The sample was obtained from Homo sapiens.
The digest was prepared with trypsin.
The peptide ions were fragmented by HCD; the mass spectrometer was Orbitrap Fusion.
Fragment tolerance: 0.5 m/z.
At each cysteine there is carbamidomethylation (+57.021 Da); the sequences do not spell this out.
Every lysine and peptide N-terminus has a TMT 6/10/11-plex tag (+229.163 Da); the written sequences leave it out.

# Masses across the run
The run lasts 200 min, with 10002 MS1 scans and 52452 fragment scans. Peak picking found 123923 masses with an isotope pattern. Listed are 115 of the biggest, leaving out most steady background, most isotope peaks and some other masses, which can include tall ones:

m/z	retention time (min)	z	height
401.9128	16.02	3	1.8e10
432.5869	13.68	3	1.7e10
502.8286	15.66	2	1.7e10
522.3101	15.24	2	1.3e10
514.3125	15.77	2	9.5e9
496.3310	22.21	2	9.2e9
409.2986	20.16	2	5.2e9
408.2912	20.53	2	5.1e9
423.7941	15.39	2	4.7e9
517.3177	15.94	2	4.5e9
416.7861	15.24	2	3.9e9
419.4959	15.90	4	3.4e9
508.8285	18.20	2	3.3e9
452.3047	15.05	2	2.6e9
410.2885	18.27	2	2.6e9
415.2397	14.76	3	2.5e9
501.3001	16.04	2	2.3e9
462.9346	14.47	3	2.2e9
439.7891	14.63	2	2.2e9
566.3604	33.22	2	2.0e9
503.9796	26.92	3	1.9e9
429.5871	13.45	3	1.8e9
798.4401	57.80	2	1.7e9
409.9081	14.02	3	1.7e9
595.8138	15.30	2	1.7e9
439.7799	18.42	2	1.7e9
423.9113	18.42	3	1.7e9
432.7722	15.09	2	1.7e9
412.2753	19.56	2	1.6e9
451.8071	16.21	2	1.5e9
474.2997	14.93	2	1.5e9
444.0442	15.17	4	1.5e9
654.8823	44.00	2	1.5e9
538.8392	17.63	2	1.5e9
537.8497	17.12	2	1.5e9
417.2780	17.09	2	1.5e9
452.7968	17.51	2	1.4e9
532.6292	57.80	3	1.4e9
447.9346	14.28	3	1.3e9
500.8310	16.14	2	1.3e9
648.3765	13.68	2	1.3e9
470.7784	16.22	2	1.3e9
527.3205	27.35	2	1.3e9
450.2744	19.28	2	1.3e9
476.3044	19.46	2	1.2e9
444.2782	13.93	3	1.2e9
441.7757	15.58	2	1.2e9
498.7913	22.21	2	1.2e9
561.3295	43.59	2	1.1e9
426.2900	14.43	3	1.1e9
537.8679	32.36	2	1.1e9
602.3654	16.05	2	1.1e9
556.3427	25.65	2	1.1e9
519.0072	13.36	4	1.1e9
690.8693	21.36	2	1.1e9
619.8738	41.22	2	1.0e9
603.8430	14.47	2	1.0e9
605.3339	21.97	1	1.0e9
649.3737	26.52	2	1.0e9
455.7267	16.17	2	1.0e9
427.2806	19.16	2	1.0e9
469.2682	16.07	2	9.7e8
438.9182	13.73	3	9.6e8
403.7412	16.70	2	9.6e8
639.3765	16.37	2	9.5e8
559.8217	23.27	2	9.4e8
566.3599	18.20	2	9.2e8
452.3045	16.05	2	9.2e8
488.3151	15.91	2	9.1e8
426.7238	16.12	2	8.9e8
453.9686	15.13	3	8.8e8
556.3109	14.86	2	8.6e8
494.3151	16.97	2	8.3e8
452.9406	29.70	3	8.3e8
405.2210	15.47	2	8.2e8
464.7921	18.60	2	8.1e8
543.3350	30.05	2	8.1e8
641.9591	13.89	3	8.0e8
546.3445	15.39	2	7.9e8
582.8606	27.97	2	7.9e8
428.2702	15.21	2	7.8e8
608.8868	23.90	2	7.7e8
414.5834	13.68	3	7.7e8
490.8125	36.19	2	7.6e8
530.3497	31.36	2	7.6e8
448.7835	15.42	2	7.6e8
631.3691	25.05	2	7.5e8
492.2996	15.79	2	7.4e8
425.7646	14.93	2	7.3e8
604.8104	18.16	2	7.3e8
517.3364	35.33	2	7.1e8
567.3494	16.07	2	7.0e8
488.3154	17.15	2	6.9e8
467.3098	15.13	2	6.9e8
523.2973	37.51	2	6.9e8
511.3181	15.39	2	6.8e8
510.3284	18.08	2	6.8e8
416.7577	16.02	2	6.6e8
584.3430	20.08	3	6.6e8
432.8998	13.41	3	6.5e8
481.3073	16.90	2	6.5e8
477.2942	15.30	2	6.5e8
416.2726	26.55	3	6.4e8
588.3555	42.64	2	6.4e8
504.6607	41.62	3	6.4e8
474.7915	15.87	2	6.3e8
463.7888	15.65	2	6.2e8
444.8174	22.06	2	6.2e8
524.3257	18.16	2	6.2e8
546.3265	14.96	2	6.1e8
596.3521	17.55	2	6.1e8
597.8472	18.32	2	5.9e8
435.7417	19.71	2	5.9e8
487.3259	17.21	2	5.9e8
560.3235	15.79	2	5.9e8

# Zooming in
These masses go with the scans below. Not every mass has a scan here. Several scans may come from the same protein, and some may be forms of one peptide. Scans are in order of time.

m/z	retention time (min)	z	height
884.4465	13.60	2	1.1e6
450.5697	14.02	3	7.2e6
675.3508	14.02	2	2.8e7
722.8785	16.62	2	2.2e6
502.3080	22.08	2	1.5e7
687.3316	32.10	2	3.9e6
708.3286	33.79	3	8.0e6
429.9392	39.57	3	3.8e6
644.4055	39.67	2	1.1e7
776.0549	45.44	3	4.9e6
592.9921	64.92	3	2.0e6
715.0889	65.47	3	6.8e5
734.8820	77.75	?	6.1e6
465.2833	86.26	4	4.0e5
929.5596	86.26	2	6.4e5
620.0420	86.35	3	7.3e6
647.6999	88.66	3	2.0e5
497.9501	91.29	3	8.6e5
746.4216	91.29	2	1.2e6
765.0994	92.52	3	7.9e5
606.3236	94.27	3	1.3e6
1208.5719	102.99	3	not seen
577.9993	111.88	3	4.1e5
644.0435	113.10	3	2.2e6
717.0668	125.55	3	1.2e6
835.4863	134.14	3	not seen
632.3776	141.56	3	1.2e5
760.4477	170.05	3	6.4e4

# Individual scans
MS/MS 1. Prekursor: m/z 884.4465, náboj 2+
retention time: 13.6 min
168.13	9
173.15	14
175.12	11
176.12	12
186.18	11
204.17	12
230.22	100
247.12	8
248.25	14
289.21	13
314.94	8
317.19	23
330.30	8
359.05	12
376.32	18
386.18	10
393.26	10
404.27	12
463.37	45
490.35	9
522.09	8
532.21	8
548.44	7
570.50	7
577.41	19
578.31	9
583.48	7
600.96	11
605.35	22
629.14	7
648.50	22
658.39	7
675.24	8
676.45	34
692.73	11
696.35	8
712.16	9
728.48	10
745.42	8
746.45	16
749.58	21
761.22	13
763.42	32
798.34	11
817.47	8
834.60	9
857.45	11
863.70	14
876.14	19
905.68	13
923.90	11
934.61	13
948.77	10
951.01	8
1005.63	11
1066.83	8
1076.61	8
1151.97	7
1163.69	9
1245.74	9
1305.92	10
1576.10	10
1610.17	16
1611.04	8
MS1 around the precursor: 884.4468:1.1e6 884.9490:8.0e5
Proposed sequence: SSNSASAANGNDSK
Probability correct: 0.99
Competing matches: none close
Annotation:
a1: 289.21
b1: 317.19
y1 or a2: 376.32
b2: 404.27
y2: 463.37
a3: 490.35
a4: 577.41
b4: 605.35
a5: 648.50
b5-18: 658.39
b5: 676.45
b6-18: 745.42
b6-17: 746.45
y5: 749.58
b6: 763.42
b7-17: 817.47
b7: 834.60
y7: 934.61
y8: 1005.63
b10: 1076.61
y10: 1163.69

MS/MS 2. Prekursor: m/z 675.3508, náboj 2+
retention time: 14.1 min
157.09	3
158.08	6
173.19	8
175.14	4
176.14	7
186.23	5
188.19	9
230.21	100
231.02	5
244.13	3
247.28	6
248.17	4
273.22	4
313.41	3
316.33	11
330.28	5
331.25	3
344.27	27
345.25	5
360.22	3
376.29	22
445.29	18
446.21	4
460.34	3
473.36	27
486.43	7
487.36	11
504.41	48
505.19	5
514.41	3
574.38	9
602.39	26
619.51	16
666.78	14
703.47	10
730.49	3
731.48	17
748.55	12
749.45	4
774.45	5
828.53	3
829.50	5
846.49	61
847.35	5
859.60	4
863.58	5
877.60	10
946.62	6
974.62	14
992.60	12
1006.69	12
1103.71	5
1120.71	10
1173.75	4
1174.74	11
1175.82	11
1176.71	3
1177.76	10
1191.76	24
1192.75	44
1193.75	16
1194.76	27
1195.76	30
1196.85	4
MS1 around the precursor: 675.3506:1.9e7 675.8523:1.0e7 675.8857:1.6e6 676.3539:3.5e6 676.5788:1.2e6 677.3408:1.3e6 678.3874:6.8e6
Proposed sequence: NEEEDQK
Probability correct: 0.90
Competing matches: none close
Annotation:
a1: 316.33
b1: 344.27
y1: 376.29
a2: 445.29
b2: 473.36
y2-18: 486.43
y2-17: 487.36
y2: 504.41
a3: 574.38
b3: 602.39
y3: 619.51
parent-18^2: 666.78
a4: 703.47
y4-18: 730.49
b4: 731.48
y4: 748.55
y4+i: 749.45
b5-18: 828.53
b5-17: 829.50
b5: 846.49
b5+i: 847.35
y5-18: 859.60
y5: 877.60
a6: 946.62
b6: 974.62
y6: 1006.69

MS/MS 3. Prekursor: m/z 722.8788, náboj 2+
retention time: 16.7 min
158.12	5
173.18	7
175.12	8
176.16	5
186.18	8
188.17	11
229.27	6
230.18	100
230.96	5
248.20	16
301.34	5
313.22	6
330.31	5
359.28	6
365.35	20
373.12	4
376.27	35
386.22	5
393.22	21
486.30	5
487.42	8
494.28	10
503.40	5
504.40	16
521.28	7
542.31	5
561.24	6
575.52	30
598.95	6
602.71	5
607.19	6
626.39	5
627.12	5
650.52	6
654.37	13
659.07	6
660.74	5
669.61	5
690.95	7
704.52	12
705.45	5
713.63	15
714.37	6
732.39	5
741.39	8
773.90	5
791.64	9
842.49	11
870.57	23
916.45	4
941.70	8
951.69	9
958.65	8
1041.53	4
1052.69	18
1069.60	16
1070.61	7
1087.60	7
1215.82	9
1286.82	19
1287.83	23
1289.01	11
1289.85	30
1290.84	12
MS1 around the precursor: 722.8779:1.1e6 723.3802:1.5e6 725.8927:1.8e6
Proposed sequence: YTCSEAQK
Probability correct: 0.99
Competing matches: none close
Annotation:
y1-17: 359.28
a1: 365.35
y1: 376.27
b1: 393.22
y2-17: 487.42
b2: 494.28
y2: 504.40
y3: 575.52
a3: 626.39
b3: 654.37
y4: 704.52
y4+i: 705.45
b4: 741.39
y5: 791.64
a5: 842.49
b5: 870.57
b6: 941.70
y6: 951.69
a7: 1041.53
y7: 1052.69
b7: 1069.60
b7+i: 1070.61

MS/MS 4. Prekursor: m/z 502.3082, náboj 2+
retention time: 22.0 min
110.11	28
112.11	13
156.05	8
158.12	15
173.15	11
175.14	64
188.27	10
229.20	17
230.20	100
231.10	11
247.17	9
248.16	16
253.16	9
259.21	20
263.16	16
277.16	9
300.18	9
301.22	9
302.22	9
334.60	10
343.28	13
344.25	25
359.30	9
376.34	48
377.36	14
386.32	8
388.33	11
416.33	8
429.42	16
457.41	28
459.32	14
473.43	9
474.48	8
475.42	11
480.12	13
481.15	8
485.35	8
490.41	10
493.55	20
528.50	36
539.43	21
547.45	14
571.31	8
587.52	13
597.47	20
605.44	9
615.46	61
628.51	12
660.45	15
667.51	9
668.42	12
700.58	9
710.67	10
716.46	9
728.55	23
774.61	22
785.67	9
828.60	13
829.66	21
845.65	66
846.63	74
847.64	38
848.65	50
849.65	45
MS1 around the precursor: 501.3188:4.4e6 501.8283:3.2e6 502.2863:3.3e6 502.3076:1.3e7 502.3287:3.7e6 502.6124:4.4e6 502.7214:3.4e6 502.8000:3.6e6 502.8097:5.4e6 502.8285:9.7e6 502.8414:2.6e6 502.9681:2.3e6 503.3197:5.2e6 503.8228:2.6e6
Proposed sequence: NLASITR
Probability correct: 0.80
Competing matches: none of these (0.20)
Annotation:
y1: 175.14
y2-17: 259.21
b1: 344.25
a2: 429.42
b2: 457.41
y4-17: 459.32
parent-18^2: 493.55
b3: 528.50
y5: 547.45
b4-18: 597.47
b4: 615.46
y6: 660.45
b5: 728.55
b6: 829.66

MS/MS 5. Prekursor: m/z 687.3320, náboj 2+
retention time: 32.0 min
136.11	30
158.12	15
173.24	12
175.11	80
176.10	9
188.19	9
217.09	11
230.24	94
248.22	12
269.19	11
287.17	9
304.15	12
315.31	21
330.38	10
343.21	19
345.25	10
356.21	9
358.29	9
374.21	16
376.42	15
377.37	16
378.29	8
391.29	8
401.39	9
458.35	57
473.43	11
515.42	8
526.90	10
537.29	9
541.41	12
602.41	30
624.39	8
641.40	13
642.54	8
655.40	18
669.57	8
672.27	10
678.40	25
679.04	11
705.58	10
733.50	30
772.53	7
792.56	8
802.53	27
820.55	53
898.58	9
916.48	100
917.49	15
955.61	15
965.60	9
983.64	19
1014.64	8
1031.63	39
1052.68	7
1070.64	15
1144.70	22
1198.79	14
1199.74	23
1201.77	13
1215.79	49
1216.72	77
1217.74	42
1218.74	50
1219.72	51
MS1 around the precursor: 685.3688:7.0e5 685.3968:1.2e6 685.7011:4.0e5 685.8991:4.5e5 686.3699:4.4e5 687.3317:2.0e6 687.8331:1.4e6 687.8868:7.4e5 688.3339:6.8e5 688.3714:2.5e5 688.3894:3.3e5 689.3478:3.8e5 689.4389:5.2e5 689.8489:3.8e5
Proposed sequence: LDGSMSYSER
Probability correct: 0.99
Competing matches: none close
Annotation:
imm Y: 136.11
y1-17: 158.12
y1: 175.11
y2-17: 287.17
y2: 304.15
a1: 315.31
b1: 343.21
y3-17: 374.21
y3: 391.29
b2: 458.35
b3: 515.42
y4-17: 537.29
b4: 602.41
y5-17: 624.39
y5: 641.40
parent-18^2: 678.40
b5: 733.50
y6: 772.53
a6: 792.56
b6-18: 802.53
b6: 820.55
y8: 916.48
y8+i: 917.49
b7-18: 965.60
b7: 983.64
y9-17: 1014.64
y9: 1031.63
b8-18: 1052.68
b8: 1070.64
b9: 1199.74

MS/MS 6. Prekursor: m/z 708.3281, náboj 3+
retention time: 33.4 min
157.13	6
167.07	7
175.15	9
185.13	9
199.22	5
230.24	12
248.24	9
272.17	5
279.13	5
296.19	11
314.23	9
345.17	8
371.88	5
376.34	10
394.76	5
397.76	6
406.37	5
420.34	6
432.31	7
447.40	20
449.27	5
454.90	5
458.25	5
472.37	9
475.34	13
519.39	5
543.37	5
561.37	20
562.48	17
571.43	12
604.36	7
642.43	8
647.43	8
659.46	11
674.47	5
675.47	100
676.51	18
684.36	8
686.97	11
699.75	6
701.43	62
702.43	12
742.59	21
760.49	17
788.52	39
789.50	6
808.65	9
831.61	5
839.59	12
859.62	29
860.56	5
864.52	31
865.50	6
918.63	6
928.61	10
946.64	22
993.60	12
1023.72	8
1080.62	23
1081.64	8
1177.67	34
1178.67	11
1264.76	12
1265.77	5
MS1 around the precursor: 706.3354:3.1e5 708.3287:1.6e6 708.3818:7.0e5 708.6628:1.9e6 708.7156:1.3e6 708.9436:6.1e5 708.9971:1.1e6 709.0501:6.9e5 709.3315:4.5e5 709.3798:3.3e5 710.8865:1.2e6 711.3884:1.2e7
Proposed sequence: DSENLASPSEYPENGER
Probability correct: 0.99
Competing matches: none close
Annotation:
y1: 175.15
b2: 432.31
y4-17: 458.25
y4: 475.34
b3-18: 543.37
b3: 561.37
y5: 604.36
a4: 647.43
y12-18^2: 659.46
b4: 675.47
b4+i: 676.51
y6-17: 684.36
y6: 701.43
y6+i: 702.43
b12^2: 760.49
b5: 788.52
b5+i: 789.50
a6: 831.61
b6: 859.62
b6+i: 860.56
y7: 864.52
y7+i: 865.50
a7: 918.63
b7-18: 928.61
b7: 946.64
y8: 993.60
y9: 1080.62
y9+i: 1081.64
y10: 1177.67
y10+i: 1178.67
y11: 1264.76
y11+i: 1265.77

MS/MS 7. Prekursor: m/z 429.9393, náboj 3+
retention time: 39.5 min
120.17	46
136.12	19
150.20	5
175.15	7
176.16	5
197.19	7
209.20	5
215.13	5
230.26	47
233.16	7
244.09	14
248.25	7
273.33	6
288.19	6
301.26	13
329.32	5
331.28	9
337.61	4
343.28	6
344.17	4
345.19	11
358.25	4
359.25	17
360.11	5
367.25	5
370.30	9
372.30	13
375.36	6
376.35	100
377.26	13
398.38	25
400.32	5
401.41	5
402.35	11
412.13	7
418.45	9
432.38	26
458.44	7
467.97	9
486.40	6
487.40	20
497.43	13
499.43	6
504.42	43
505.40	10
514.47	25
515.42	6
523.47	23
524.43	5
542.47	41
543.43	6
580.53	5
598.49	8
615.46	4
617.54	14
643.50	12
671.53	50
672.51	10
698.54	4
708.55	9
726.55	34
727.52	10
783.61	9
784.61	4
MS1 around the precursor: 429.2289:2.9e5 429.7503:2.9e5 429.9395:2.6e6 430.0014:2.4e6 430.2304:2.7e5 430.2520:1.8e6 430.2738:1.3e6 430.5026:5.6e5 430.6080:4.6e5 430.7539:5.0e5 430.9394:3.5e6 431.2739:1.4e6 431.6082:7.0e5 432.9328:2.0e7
Proposed sequence: AAGIEIQK
Probability correct: 0.99
Competing matches: none close
Annotation:
a1: 273.33
b1: 301.26
b2: 372.30
y1: 376.35
y1+i: 377.26
y2-18: 486.40
y2-17: 487.40
y2: 504.42
y2+i: 505.40
b4: 542.47
b4+i: 543.43
y3: 617.54
b5: 671.53
b5+i: 672.51

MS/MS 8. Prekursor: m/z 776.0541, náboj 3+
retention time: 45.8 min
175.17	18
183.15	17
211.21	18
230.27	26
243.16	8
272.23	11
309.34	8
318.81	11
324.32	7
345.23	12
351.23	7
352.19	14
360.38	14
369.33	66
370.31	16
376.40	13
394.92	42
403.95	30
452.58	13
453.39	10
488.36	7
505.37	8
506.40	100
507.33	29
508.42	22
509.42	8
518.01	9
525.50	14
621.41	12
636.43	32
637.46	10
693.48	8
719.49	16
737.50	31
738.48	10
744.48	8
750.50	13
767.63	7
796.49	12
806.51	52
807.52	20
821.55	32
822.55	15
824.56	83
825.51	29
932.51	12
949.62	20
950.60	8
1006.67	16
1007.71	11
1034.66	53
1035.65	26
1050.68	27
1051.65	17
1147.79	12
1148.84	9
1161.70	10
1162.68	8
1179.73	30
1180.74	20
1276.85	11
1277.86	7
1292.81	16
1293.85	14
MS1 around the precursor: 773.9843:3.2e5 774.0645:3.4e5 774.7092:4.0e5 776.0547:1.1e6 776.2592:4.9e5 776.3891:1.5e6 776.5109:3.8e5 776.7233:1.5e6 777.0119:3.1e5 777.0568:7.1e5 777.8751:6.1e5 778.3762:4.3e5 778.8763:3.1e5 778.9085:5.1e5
Proposed sequence: DYQTSPLLETQAEDHPPR
Probability correct: 0.99
Competing matches: none close
Annotation:
y1: 175.17
y2: 272.23
b1 or y9-18^3: 345.23
y3: 369.33
y3+i: 370.31
y4-18: 488.36
y4: 506.40
y4+i: 507.33
y5: 621.41
b3: 636.43
b3+i: 637.46
b4-18: 719.49
b4: 737.50
b4+i: 738.48
b11-18^2: 744.48
y6: 750.50
b5-18: 806.51
y7: 821.55
y7+i: 822.55
b5: 824.56
b5+i: 825.51
y8-17: 932.51
y8: 949.62
y8+i: 950.60
a7: 1006.67
b7: 1034.66
b7+i: 1035.65
y9: 1050.68
y9+i: 1051.65
b8: 1147.79
b8+i: 1148.84
y10-18: 1161.70
y10-18+i: 1162.68
y10: 1179.73
y10+i: 1180.74
b9: 1276.85
b9+i: 1277.86
y11: 1292.81
y11+i: 1293.85

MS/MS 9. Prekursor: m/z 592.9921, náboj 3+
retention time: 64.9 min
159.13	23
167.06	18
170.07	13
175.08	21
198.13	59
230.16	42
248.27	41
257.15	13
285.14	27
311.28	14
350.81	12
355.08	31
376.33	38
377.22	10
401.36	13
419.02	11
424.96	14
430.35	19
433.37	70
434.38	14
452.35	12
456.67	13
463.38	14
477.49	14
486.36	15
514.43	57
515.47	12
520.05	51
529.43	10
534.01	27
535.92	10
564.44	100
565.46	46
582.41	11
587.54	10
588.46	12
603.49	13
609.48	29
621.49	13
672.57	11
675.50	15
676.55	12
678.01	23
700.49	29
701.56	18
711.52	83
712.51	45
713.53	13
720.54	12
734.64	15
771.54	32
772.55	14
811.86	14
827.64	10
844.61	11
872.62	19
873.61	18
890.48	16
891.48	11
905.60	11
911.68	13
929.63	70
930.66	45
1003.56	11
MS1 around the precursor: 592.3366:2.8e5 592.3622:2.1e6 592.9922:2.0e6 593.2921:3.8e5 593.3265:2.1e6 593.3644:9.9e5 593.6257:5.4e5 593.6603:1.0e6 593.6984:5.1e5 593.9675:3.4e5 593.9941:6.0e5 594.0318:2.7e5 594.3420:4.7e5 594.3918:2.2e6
Proposed sequence: GNLWATGHFMGK
Probability correct: 0.99
Competing matches: none close
Annotation:
imm W: 159.13
y1: 376.33
y1+i: 377.22
b2: 401.36
y5^2: 424.96
y2: 433.37
y2+i: 434.38
a3: 486.36
b3: 514.43
b3+i: 515.47
b8^2: 534.01
y3: 564.44
y3+i: 565.46
b4: 700.49
y4: 711.52
y4+i: 712.51
b5: 771.54
b5+i: 772.55
b6: 872.62
y6: 905.60
b7: 929.63
b7+i: 930.66

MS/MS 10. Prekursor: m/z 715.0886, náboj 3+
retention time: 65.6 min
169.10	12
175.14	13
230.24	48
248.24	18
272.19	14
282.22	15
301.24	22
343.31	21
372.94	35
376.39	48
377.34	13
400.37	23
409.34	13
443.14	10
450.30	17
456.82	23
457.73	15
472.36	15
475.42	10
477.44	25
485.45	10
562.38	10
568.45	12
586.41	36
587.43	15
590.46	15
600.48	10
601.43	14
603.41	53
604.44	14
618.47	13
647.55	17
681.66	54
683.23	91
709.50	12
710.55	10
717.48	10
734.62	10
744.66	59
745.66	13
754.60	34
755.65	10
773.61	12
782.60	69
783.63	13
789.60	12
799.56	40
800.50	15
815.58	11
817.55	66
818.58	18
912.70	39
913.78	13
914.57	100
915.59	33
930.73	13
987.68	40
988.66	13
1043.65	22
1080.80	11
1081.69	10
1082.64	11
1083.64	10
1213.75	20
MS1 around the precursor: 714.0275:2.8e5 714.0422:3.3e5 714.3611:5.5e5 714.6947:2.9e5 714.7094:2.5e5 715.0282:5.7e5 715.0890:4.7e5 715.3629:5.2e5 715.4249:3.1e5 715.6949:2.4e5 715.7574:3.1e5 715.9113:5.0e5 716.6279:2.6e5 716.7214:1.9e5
Proposed sequence: APSTPVPPSPAPAPGLTK
Probability correct: 0.99
Competing matches: none close
Annotation:
b1: 301.24
y5^2: 372.94
y1: 376.39
y1+i: 377.34
y2: 477.44
b3: 485.45
b4-18: 568.45
b4: 586.41
b4+i: 587.43
y3: 590.46
y4: 647.55
y12^2: 681.66
parent-18^3: 709.50
y5: 744.66
y5+i: 745.66
a6: 754.60
b6: 782.60
b6+i: 783.63
y6: 815.58
y7: 912.70
y7+i: 913.78
y9: 1080.80
b11-18: 1213.75

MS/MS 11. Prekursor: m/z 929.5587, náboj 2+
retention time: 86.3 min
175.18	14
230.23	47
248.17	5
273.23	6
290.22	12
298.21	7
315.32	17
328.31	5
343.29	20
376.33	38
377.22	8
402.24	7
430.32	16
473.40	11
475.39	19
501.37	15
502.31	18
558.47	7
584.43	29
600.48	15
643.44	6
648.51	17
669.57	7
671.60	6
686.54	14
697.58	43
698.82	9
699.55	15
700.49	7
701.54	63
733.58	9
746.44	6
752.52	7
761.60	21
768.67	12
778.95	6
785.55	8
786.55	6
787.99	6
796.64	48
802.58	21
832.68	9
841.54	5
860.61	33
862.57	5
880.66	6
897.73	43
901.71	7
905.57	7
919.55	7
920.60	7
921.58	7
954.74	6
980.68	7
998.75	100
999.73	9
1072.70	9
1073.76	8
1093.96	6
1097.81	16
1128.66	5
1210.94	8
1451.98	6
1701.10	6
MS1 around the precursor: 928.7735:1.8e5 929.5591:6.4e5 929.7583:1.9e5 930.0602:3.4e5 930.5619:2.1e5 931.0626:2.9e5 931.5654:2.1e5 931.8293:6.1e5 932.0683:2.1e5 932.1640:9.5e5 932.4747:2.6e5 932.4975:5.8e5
Proposed sequence: LSAM[+15.9949]LVPVTPEVK
Probability correct: 0.99
Competing matches: none close
Annotation:
a1: 315.32
b1: 343.29
y1: 376.33
y1+i: 377.22
a2: 402.24
b2: 430.32
a3: 473.40
y2: 475.39
b3: 501.37
b4: 648.51
y4: 701.54
a5: 733.58
b5: 761.60
y5-17: 785.55
y5: 802.58
a6: 832.68
b6: 860.61
y6: 901.71
parent-18^2: 920.60
y7-18: 980.68
y7: 998.75
y7+i: 999.73
y8: 1097.81
y9: 1210.94

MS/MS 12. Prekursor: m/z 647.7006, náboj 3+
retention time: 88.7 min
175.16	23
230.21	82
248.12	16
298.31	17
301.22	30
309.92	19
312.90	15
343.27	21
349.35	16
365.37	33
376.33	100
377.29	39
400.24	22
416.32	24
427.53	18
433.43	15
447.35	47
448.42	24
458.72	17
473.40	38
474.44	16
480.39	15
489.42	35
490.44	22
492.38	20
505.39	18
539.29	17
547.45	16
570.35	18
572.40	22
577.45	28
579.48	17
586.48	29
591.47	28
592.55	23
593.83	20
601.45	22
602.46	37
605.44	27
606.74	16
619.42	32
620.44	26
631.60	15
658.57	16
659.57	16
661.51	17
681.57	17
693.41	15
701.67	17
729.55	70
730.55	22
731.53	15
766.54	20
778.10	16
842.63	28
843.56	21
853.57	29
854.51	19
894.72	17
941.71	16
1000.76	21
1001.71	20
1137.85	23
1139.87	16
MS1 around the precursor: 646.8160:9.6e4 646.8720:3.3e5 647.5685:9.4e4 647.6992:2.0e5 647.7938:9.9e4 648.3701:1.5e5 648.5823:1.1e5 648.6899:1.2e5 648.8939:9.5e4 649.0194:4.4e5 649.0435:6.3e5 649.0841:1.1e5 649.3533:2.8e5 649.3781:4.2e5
Proposed sequence: SVGQQLVFSFNEK
Probability correct: 0.99
Competing matches: none close
Annotation:
b5^2: 365.37
y1: 376.33
b2: 416.32
y5^2: 427.53
b3: 473.40
b3+i: 474.44
y2: 505.39
b9-18^2: 579.48
b4: 601.45
y3-17: 602.46
y3: 619.42
b5: 729.55
b5+i: 730.55
y4: 766.54
b6: 842.63
y5: 853.57
y5+i: 854.51
b7: 941.71
y6: 1000.76

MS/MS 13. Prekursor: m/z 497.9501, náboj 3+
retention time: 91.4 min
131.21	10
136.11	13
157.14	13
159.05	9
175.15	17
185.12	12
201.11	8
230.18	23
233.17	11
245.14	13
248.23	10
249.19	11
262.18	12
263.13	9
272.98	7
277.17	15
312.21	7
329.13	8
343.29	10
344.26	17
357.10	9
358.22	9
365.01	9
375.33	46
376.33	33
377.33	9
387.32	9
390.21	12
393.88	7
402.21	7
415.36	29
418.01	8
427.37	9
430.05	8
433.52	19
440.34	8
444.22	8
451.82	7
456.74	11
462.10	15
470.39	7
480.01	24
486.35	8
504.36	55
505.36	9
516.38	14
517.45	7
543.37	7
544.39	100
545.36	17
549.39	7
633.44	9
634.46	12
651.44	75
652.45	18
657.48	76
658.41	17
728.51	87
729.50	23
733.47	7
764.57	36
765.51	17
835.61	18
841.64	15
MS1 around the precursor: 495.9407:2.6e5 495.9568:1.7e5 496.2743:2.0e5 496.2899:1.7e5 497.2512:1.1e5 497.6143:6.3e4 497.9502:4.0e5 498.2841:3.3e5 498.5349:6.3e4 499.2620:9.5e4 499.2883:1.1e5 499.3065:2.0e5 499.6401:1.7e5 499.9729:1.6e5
Proposed sequence: NAELALFELSR
Probability correct: 0.99
Competing matches: none close
Annotation:
y1: 175.15
y2: 262.18
b1: 344.26
b5^2: 365.01
y3: 375.33
a2: 387.32
b2: 415.36
y4: 504.36
y4+i: 505.36
a3: 516.38
b3: 544.39
b3+i: 545.36
y5-17: 634.46
y5: 651.44
y5+i: 652.45
b4: 657.48
b4+i: 658.41
b5: 728.51
b5+i: 729.50
y6: 764.57
y6+i: 765.51
y7: 835.61
b6: 841.64

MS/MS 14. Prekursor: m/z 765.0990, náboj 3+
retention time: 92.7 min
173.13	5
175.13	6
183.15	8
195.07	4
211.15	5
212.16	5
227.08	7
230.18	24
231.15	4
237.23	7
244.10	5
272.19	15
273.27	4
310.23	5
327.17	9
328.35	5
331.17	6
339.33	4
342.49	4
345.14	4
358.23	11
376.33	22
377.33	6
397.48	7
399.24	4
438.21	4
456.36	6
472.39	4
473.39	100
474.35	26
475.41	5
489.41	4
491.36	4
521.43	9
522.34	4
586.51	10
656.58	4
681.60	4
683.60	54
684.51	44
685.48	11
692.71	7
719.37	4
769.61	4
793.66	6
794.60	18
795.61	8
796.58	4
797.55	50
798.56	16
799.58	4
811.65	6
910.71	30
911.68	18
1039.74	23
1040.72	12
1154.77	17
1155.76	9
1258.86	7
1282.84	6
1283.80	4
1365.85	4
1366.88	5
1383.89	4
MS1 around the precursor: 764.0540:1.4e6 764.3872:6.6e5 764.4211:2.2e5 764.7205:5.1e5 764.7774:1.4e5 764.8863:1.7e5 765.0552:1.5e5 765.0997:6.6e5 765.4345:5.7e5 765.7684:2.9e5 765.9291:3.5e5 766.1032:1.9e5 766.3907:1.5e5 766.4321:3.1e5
Proposed sequence: QYYLLEDQTVQPLPK
Probability correct: 0.99
Competing matches: none close
Annotation:
y4^2: 342.49
b1: 358.23
y1: 376.33
y1+i: 377.33
y2: 473.39
y2+i: 474.35
b2: 521.43
b2+i: 522.34
y3: 586.51
a3: 656.58
y4: 683.60
y5-18: 793.66
y5-17: 794.60
y5-17+i: 795.61
b4: 797.55
b4+i: 798.56
y5: 811.65
y6: 910.71
y6+i: 911.68
b6: 1039.74
b6+i: 1040.72
b7: 1154.77
b7+i: 1155.76
b8: 1282.84
b8+i: 1283.80

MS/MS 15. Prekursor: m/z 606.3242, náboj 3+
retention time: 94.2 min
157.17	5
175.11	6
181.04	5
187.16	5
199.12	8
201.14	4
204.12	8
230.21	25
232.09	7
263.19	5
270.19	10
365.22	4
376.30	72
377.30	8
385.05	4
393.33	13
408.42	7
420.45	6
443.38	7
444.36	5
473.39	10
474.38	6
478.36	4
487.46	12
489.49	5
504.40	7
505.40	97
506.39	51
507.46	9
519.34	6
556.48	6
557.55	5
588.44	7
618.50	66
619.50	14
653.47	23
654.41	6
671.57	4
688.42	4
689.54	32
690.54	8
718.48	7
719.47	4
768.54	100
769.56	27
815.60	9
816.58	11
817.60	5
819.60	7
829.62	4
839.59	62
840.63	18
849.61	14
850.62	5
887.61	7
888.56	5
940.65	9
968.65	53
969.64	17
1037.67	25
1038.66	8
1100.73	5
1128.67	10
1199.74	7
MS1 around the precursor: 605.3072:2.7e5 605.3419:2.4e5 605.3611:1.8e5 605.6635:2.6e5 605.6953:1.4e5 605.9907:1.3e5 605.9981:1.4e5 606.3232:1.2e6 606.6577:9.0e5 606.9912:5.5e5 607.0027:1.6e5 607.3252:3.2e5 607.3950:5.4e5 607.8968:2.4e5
Proposed sequence: YIFDAECALEK
Probability correct: 0.99
Competing matches: none close
Annotation:
y1: 376.30
y1+i: 377.30
b1: 393.33
b5^2: 420.45
a2: 478.36
y2-18: 487.46
y2: 505.40
y3: 618.50
y3+i: 619.50
b3: 653.47
b3+i: 654.41
y4-18: 671.57
y4: 689.54
y4+i: 690.54
b4: 768.54
b4+i: 769.56
b5: 839.59
b5+i: 840.63
y5: 849.61
y5+i: 850.62
b6: 968.65
b6+i: 969.64
b7: 1128.67
b8: 1199.74

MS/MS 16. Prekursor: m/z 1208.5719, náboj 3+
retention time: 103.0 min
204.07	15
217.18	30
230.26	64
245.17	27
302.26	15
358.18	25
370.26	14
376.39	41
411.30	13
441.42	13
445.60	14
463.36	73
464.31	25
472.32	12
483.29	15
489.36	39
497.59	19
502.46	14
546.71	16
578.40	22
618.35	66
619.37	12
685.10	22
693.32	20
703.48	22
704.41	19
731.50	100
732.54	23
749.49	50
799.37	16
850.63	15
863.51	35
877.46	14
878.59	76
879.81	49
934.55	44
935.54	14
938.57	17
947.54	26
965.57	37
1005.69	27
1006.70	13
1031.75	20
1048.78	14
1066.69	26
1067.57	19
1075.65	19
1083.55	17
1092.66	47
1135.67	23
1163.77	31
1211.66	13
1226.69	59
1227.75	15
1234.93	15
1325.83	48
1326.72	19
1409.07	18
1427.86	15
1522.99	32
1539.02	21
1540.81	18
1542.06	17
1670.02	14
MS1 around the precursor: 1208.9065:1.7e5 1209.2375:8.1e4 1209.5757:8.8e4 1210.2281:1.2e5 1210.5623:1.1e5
Compared with scan 1, this peptide measures about 1855.82 Da heavier. The peaks in common include scan 1's y2, y5, y7, y8 and y10.
Proposed sequence: GSDELFSTCVTNGPFIMSSNSASAANGNDSK
Probability correct: 0.99
Competing matches: none close
Annotation:
y1: 376.39
y2: 463.36
y2+i: 464.31
b3: 489.36
y3: 578.40
b4: 618.35
b4+i: 619.37
a5: 703.48
b5: 731.50
b5+i: 732.54
y5: 749.49
y6: 863.51
b6: 878.59
y7: 934.55
y7+i: 935.54
b7-18: 947.54
b7 or y17^2: 965.57
y8: 1005.69
y8+i: 1006.70
b8: 1066.69
b8+i: 1067.57
y9-17: 1075.65
y9: 1092.66
y10: 1163.77
b9: 1226.69
b9+i: 1227.75
b10: 1325.83
b10+i: 1326.72
b12: 1540.81

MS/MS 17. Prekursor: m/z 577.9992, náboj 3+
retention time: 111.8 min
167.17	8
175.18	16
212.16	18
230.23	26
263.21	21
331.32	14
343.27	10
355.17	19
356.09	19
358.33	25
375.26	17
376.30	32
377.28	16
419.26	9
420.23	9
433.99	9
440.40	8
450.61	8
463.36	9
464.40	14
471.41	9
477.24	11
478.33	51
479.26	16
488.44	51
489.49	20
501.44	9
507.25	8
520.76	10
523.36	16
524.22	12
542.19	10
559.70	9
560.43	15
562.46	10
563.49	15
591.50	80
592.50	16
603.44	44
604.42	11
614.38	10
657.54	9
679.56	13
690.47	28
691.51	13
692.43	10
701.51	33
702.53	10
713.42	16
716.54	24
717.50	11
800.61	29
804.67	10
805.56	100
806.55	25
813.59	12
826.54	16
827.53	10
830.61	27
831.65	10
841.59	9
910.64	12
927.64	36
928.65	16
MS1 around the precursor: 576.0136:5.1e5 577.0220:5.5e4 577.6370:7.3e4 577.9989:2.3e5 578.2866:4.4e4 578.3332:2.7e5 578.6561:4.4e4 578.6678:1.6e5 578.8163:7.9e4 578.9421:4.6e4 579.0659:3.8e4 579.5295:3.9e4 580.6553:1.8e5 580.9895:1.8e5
Proposed sequence: TFLVDPNLDLSIR
Probability correct: 0.99
Competing matches: none close
Annotation:
y1: 175.18
b1: 331.32
y3-17: 358.33
y3: 375.26
a2: 450.61
y8^2: 464.40
y4-17: 471.41
b2: 478.33
b2+i: 479.26
y4: 488.44
y4+i: 489.49
a3: 563.49
b3: 591.50
b3+i: 592.50
y5: 603.44
y5+i: 604.42
b10^2: 679.56
b4: 690.47
b4+i: 691.51
y12^2: 701.51
y6: 716.54
y6+i: 717.50
b5: 805.56
b5+i: 806.55
y7: 830.61
y7+i: 831.65
y8: 927.64
y8+i: 928.65

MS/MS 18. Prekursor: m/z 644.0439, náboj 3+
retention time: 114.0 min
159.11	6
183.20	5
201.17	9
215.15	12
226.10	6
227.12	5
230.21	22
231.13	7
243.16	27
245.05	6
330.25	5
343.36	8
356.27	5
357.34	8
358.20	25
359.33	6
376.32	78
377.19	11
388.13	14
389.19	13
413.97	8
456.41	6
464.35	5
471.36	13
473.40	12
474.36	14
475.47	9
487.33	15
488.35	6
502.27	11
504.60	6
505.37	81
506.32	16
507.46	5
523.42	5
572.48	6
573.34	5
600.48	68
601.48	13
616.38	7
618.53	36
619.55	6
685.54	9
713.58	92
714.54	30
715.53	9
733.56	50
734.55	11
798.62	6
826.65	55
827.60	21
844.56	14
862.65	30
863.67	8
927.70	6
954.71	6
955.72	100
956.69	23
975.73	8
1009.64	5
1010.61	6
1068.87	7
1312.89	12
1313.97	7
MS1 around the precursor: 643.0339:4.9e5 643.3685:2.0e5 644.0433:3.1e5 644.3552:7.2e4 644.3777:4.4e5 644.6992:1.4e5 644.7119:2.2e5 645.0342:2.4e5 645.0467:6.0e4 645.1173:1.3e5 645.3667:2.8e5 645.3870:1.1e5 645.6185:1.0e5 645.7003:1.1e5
Proposed sequence: QIEILELEDLEK
Probability correct: 0.99
Competing matches: none close
Annotation:
b4^2: 357.34
b1: 358.20
y1: 376.32
y1+i: 377.19
b5^2: 413.97
b2: 471.36
y2-18: 487.33
y2: 505.37
y2+i: 506.32
a3: 572.48
b3: 600.48
y3: 618.53
y3+i: 619.55
a4: 685.54
b4 or b10^2: 713.58
y4: 733.56
y4+i: 734.55
a5: 798.62
b5: 826.65
b5+i: 827.60
y5-18: 844.56
y5: 862.65
y5+i: 863.67
b6: 955.72
b6+i: 956.69
y6: 975.73
b7: 1068.87
b9: 1312.89
b9+i: 1313.97

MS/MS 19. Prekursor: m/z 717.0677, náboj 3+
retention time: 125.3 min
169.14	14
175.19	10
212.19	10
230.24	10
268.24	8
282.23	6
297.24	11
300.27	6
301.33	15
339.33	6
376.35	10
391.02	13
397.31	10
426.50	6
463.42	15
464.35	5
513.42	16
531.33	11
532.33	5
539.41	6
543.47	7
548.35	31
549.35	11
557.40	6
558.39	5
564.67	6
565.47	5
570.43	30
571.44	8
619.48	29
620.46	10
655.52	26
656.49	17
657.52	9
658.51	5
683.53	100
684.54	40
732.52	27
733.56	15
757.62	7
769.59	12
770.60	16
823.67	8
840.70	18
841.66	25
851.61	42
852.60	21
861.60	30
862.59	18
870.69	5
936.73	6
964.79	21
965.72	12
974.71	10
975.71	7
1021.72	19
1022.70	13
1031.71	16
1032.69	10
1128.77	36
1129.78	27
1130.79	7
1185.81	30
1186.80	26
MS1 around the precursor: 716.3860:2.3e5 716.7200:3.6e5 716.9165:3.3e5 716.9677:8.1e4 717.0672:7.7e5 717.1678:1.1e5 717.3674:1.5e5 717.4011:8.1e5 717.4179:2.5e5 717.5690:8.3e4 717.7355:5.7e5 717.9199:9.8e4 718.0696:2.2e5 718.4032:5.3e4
Proposed sequence: APDGLPALGPGLELAPFER
Probability correct: 0.99
Competing matches: none close
Annotation:
y1: 175.19
b1: 301.33
b6^2: 391.02
b3: 513.42
y4-17: 531.33
y4-17+i: 532.33
y4: 548.35
y4+i: 549.35
b4: 570.43
b4+i: 571.44
y5: 619.48
y5+i: 620.46
a5: 655.52
b5: 683.53
b5+i: 684.54
y6: 732.52
y6+i: 733.56
a7: 823.67
b7: 851.61
b7+i: 852.60
y7: 861.60
y7+i: 862.59
a8: 936.73
b8: 964.79
b8+i: 965.72
y8: 974.71
y8+i: 975.71
b9: 1021.72
b9+i: 1022.70
y9: 1031.71
y9+i: 1032.69
y10: 1128.77
y10+i: 1129.78
y11: 1185.81
y11+i: 1186.80

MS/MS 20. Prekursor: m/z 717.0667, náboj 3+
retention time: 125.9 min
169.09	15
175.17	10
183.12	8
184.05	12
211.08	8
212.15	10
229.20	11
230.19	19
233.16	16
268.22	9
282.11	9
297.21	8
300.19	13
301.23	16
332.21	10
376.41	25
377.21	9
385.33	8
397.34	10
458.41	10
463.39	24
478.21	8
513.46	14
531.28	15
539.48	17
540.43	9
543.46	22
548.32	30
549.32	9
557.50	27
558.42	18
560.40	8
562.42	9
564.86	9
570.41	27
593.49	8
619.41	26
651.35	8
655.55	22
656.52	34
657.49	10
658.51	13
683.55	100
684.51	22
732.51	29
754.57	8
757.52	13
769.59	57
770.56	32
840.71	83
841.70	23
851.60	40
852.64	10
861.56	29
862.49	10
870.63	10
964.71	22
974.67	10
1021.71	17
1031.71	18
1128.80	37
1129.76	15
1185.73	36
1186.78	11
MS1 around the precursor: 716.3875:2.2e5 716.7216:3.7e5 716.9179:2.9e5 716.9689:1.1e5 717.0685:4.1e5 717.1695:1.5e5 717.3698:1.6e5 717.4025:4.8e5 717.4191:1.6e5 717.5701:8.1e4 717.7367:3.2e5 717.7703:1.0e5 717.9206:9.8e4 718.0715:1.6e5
The same precursor as scan 19. Shared peaks include that scan's y4, y5, y6, y7, y8, y9, y10 and y11.
Proposed sequence: APDGLPALGPGLELAPFER
Probability correct: 0.99
Competing matches: none close
Annotation:
y1: 175.17
b1: 301.23
b3: 513.46
y4: 548.32
y4+i: 549.32
y10^2: 564.86
b4: 570.41
y11^2: 593.49
y5: 619.41
a5: 655.55
b5: 683.55
b5+i: 684.51
y6: 732.51
b7: 851.60
b7+i: 852.64
y7: 861.56
y7+i: 862.49
b8: 964.71
y8: 974.67
b9: 1021.71
y9: 1031.71
y10: 1128.80
y10+i: 1129.76
y11: 1185.73
y11+i: 1186.78

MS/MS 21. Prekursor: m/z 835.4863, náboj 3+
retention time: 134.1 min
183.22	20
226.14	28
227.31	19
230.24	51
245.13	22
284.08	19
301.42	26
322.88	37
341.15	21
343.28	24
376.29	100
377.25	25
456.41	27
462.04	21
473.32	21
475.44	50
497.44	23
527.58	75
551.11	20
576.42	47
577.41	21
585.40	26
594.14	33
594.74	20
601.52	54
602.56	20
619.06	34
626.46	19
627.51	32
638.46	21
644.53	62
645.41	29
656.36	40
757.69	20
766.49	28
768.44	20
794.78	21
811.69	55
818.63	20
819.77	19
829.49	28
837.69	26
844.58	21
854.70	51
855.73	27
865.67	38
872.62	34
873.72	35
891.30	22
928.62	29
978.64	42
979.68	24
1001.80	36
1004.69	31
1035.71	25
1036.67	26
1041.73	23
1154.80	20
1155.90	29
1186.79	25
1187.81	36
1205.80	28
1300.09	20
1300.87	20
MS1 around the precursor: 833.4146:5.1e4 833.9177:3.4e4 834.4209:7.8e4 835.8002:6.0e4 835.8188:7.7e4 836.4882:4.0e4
Proposed sequence: IAIPGLAGAGNSVLLVSNLNPER
Probability correct: 0.90
Competing matches: none close
Annotation:
b1: 343.28
y4-18 or b9^2: 497.44
b3: 527.58
b12^2: 626.46
y11^2: 627.51
b6: 794.78
y7: 829.49
a7: 837.69
b7: 865.67
y8: 928.62
y9: 1041.73
y10: 1154.80

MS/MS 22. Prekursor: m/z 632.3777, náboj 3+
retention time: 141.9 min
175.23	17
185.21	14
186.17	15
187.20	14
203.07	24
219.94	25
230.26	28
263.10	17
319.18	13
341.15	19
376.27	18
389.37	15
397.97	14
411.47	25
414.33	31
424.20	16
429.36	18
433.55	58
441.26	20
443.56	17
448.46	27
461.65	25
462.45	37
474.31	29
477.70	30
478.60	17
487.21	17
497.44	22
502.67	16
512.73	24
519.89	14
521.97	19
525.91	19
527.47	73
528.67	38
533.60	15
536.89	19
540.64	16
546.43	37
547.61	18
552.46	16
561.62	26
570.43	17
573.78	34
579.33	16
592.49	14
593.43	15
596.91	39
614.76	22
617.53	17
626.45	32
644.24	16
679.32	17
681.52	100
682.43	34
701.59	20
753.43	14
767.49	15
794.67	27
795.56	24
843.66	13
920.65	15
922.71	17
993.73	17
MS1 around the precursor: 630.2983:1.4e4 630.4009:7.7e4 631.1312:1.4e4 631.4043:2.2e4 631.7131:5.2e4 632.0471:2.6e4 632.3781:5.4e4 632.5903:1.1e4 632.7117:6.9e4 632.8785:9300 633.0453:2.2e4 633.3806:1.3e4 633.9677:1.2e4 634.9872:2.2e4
Against scan 21, this peptide measures about 609.33 Da lighter. Recurring here: scan 21's b3 and b6. Moved by the same mass: that scan's y8 to 319.18 (y3 here).
Proposed sequence: IAIPGLAGAGNSVLLVSN
Probability correct: 0.99
Competing matches: none close
Annotation:
y2-17: 203.07
y3: 319.18
b2: 414.33
b7^2: 433.55
b9^2: 497.44
b10^2: 525.91
b3: 527.47
b12-18^2: 617.53
b5: 681.52
b5+i: 682.43
b6: 794.67
b8: 922.71
b9: 993.73

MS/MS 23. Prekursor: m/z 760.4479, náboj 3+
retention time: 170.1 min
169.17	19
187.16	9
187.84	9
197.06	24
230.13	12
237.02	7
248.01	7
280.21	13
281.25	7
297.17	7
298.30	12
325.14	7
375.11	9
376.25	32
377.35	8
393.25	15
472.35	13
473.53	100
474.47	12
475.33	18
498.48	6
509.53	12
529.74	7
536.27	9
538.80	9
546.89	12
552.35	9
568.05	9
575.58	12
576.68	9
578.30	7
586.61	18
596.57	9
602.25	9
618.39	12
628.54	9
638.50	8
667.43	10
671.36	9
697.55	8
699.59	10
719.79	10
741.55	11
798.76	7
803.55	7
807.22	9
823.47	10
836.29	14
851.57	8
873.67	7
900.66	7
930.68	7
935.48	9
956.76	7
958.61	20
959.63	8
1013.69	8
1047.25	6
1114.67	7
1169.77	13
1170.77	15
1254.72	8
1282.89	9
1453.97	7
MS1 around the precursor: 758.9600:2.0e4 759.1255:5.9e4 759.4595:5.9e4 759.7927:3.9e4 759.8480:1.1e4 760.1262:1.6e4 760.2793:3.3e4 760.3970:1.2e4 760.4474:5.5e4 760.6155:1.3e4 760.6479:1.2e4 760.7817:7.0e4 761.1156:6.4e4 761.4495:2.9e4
Proposed sequence: MLLSFKLSSDPEPK
Probability correct: 0.75
Competing matches: none of these (0.25)
Annotation:
y1: 376.25
y1+i: 377.35
y2: 473.53
y10^3: 536.27
y3: 602.25
y4: 699.59

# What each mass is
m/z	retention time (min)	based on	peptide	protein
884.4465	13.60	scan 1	SSNSASAANGNDSK	PTBP1
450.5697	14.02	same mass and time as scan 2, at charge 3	NEEEDQK	HMGN5
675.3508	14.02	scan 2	NEEEDQK	HMGN5
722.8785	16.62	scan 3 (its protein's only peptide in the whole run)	YTCSEAQK	TDP1 (rests on one peptide)
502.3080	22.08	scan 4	NLASITR (uncertain)	SCIN, if the peptide is right
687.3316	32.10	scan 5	LDGSMSYSER	HELLS
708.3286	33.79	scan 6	DSENLASPSEYPENGER	NUP98
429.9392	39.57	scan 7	AAGIEIQK	CDC5L
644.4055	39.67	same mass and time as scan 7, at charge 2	AAGIEIQK	CDC5L
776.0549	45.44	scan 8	DYQTSPLLETQAEDHPPR	SCIN
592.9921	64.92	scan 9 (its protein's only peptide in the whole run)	GNLWATGHFMGK	NMB (rests on one peptide)
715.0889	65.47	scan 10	APSTPVPPSPAPAPGLTK	MCRS1
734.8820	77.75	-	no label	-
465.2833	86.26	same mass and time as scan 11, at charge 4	LSAM[+15.9949]LVPVTPEVK	HMGN5
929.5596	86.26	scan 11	LSAM[+15.9949]LVPVTPEVK	HMGN5
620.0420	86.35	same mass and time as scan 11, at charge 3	LSAM[+15.9949]LVPVTPEVK	HMGN5
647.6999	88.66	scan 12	SVGQQLVFSFNEK	NSF
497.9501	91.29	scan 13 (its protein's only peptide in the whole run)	NAELALFELSR	TTC13 (rests on one peptide)
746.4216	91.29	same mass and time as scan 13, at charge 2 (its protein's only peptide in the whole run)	NAELALFELSR	TTC13 (rests on one peptide)
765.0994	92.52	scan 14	QYYLLEDQTVQPLPK	MCRS1
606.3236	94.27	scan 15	YIFDAECALEK	POLA1
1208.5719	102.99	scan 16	GSDELFSTCVTNGPFIMSSNSASAANGNDSK	PTBP1
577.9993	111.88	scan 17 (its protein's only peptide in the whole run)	TFLVDPNLDLSIR	TUBGCP2 (rests on one peptide)
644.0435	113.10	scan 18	QIEILELEDLEK	NUP160
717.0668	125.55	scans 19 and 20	APDGLPALGPGLELAPFER	MANEAL
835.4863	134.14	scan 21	IAIPGLAGAGNSVLLVSNLNPER	PTBP1
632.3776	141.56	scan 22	IAIPGLAGAGNSVLLVSN	PTBP1
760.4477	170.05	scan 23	MLLSFKLSSDPEPK (uncertain)	PDCD11, if the peptide is right

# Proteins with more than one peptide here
- Scans 1, 16, 21 and 22: 4 peptides of Polypyrimidine tract-binding protein 1 (PTBP1, P26599). These scans cover residues 15-45 and 352-374 of its 557 residues.
- Scans 2 and 11: 2 peptides of High mobility group nucleosome-binding domain-containing protein 5 (HMGN5, P82970). These scans cover residues 23-35 and 125-131 of its 282 residues.
- Scans 10 and 14: 2 peptides of Microspherule protein 1 (MCRS1, Q96EZ8). These scans cover residues 100-117 and 260-274 of its 462 residues.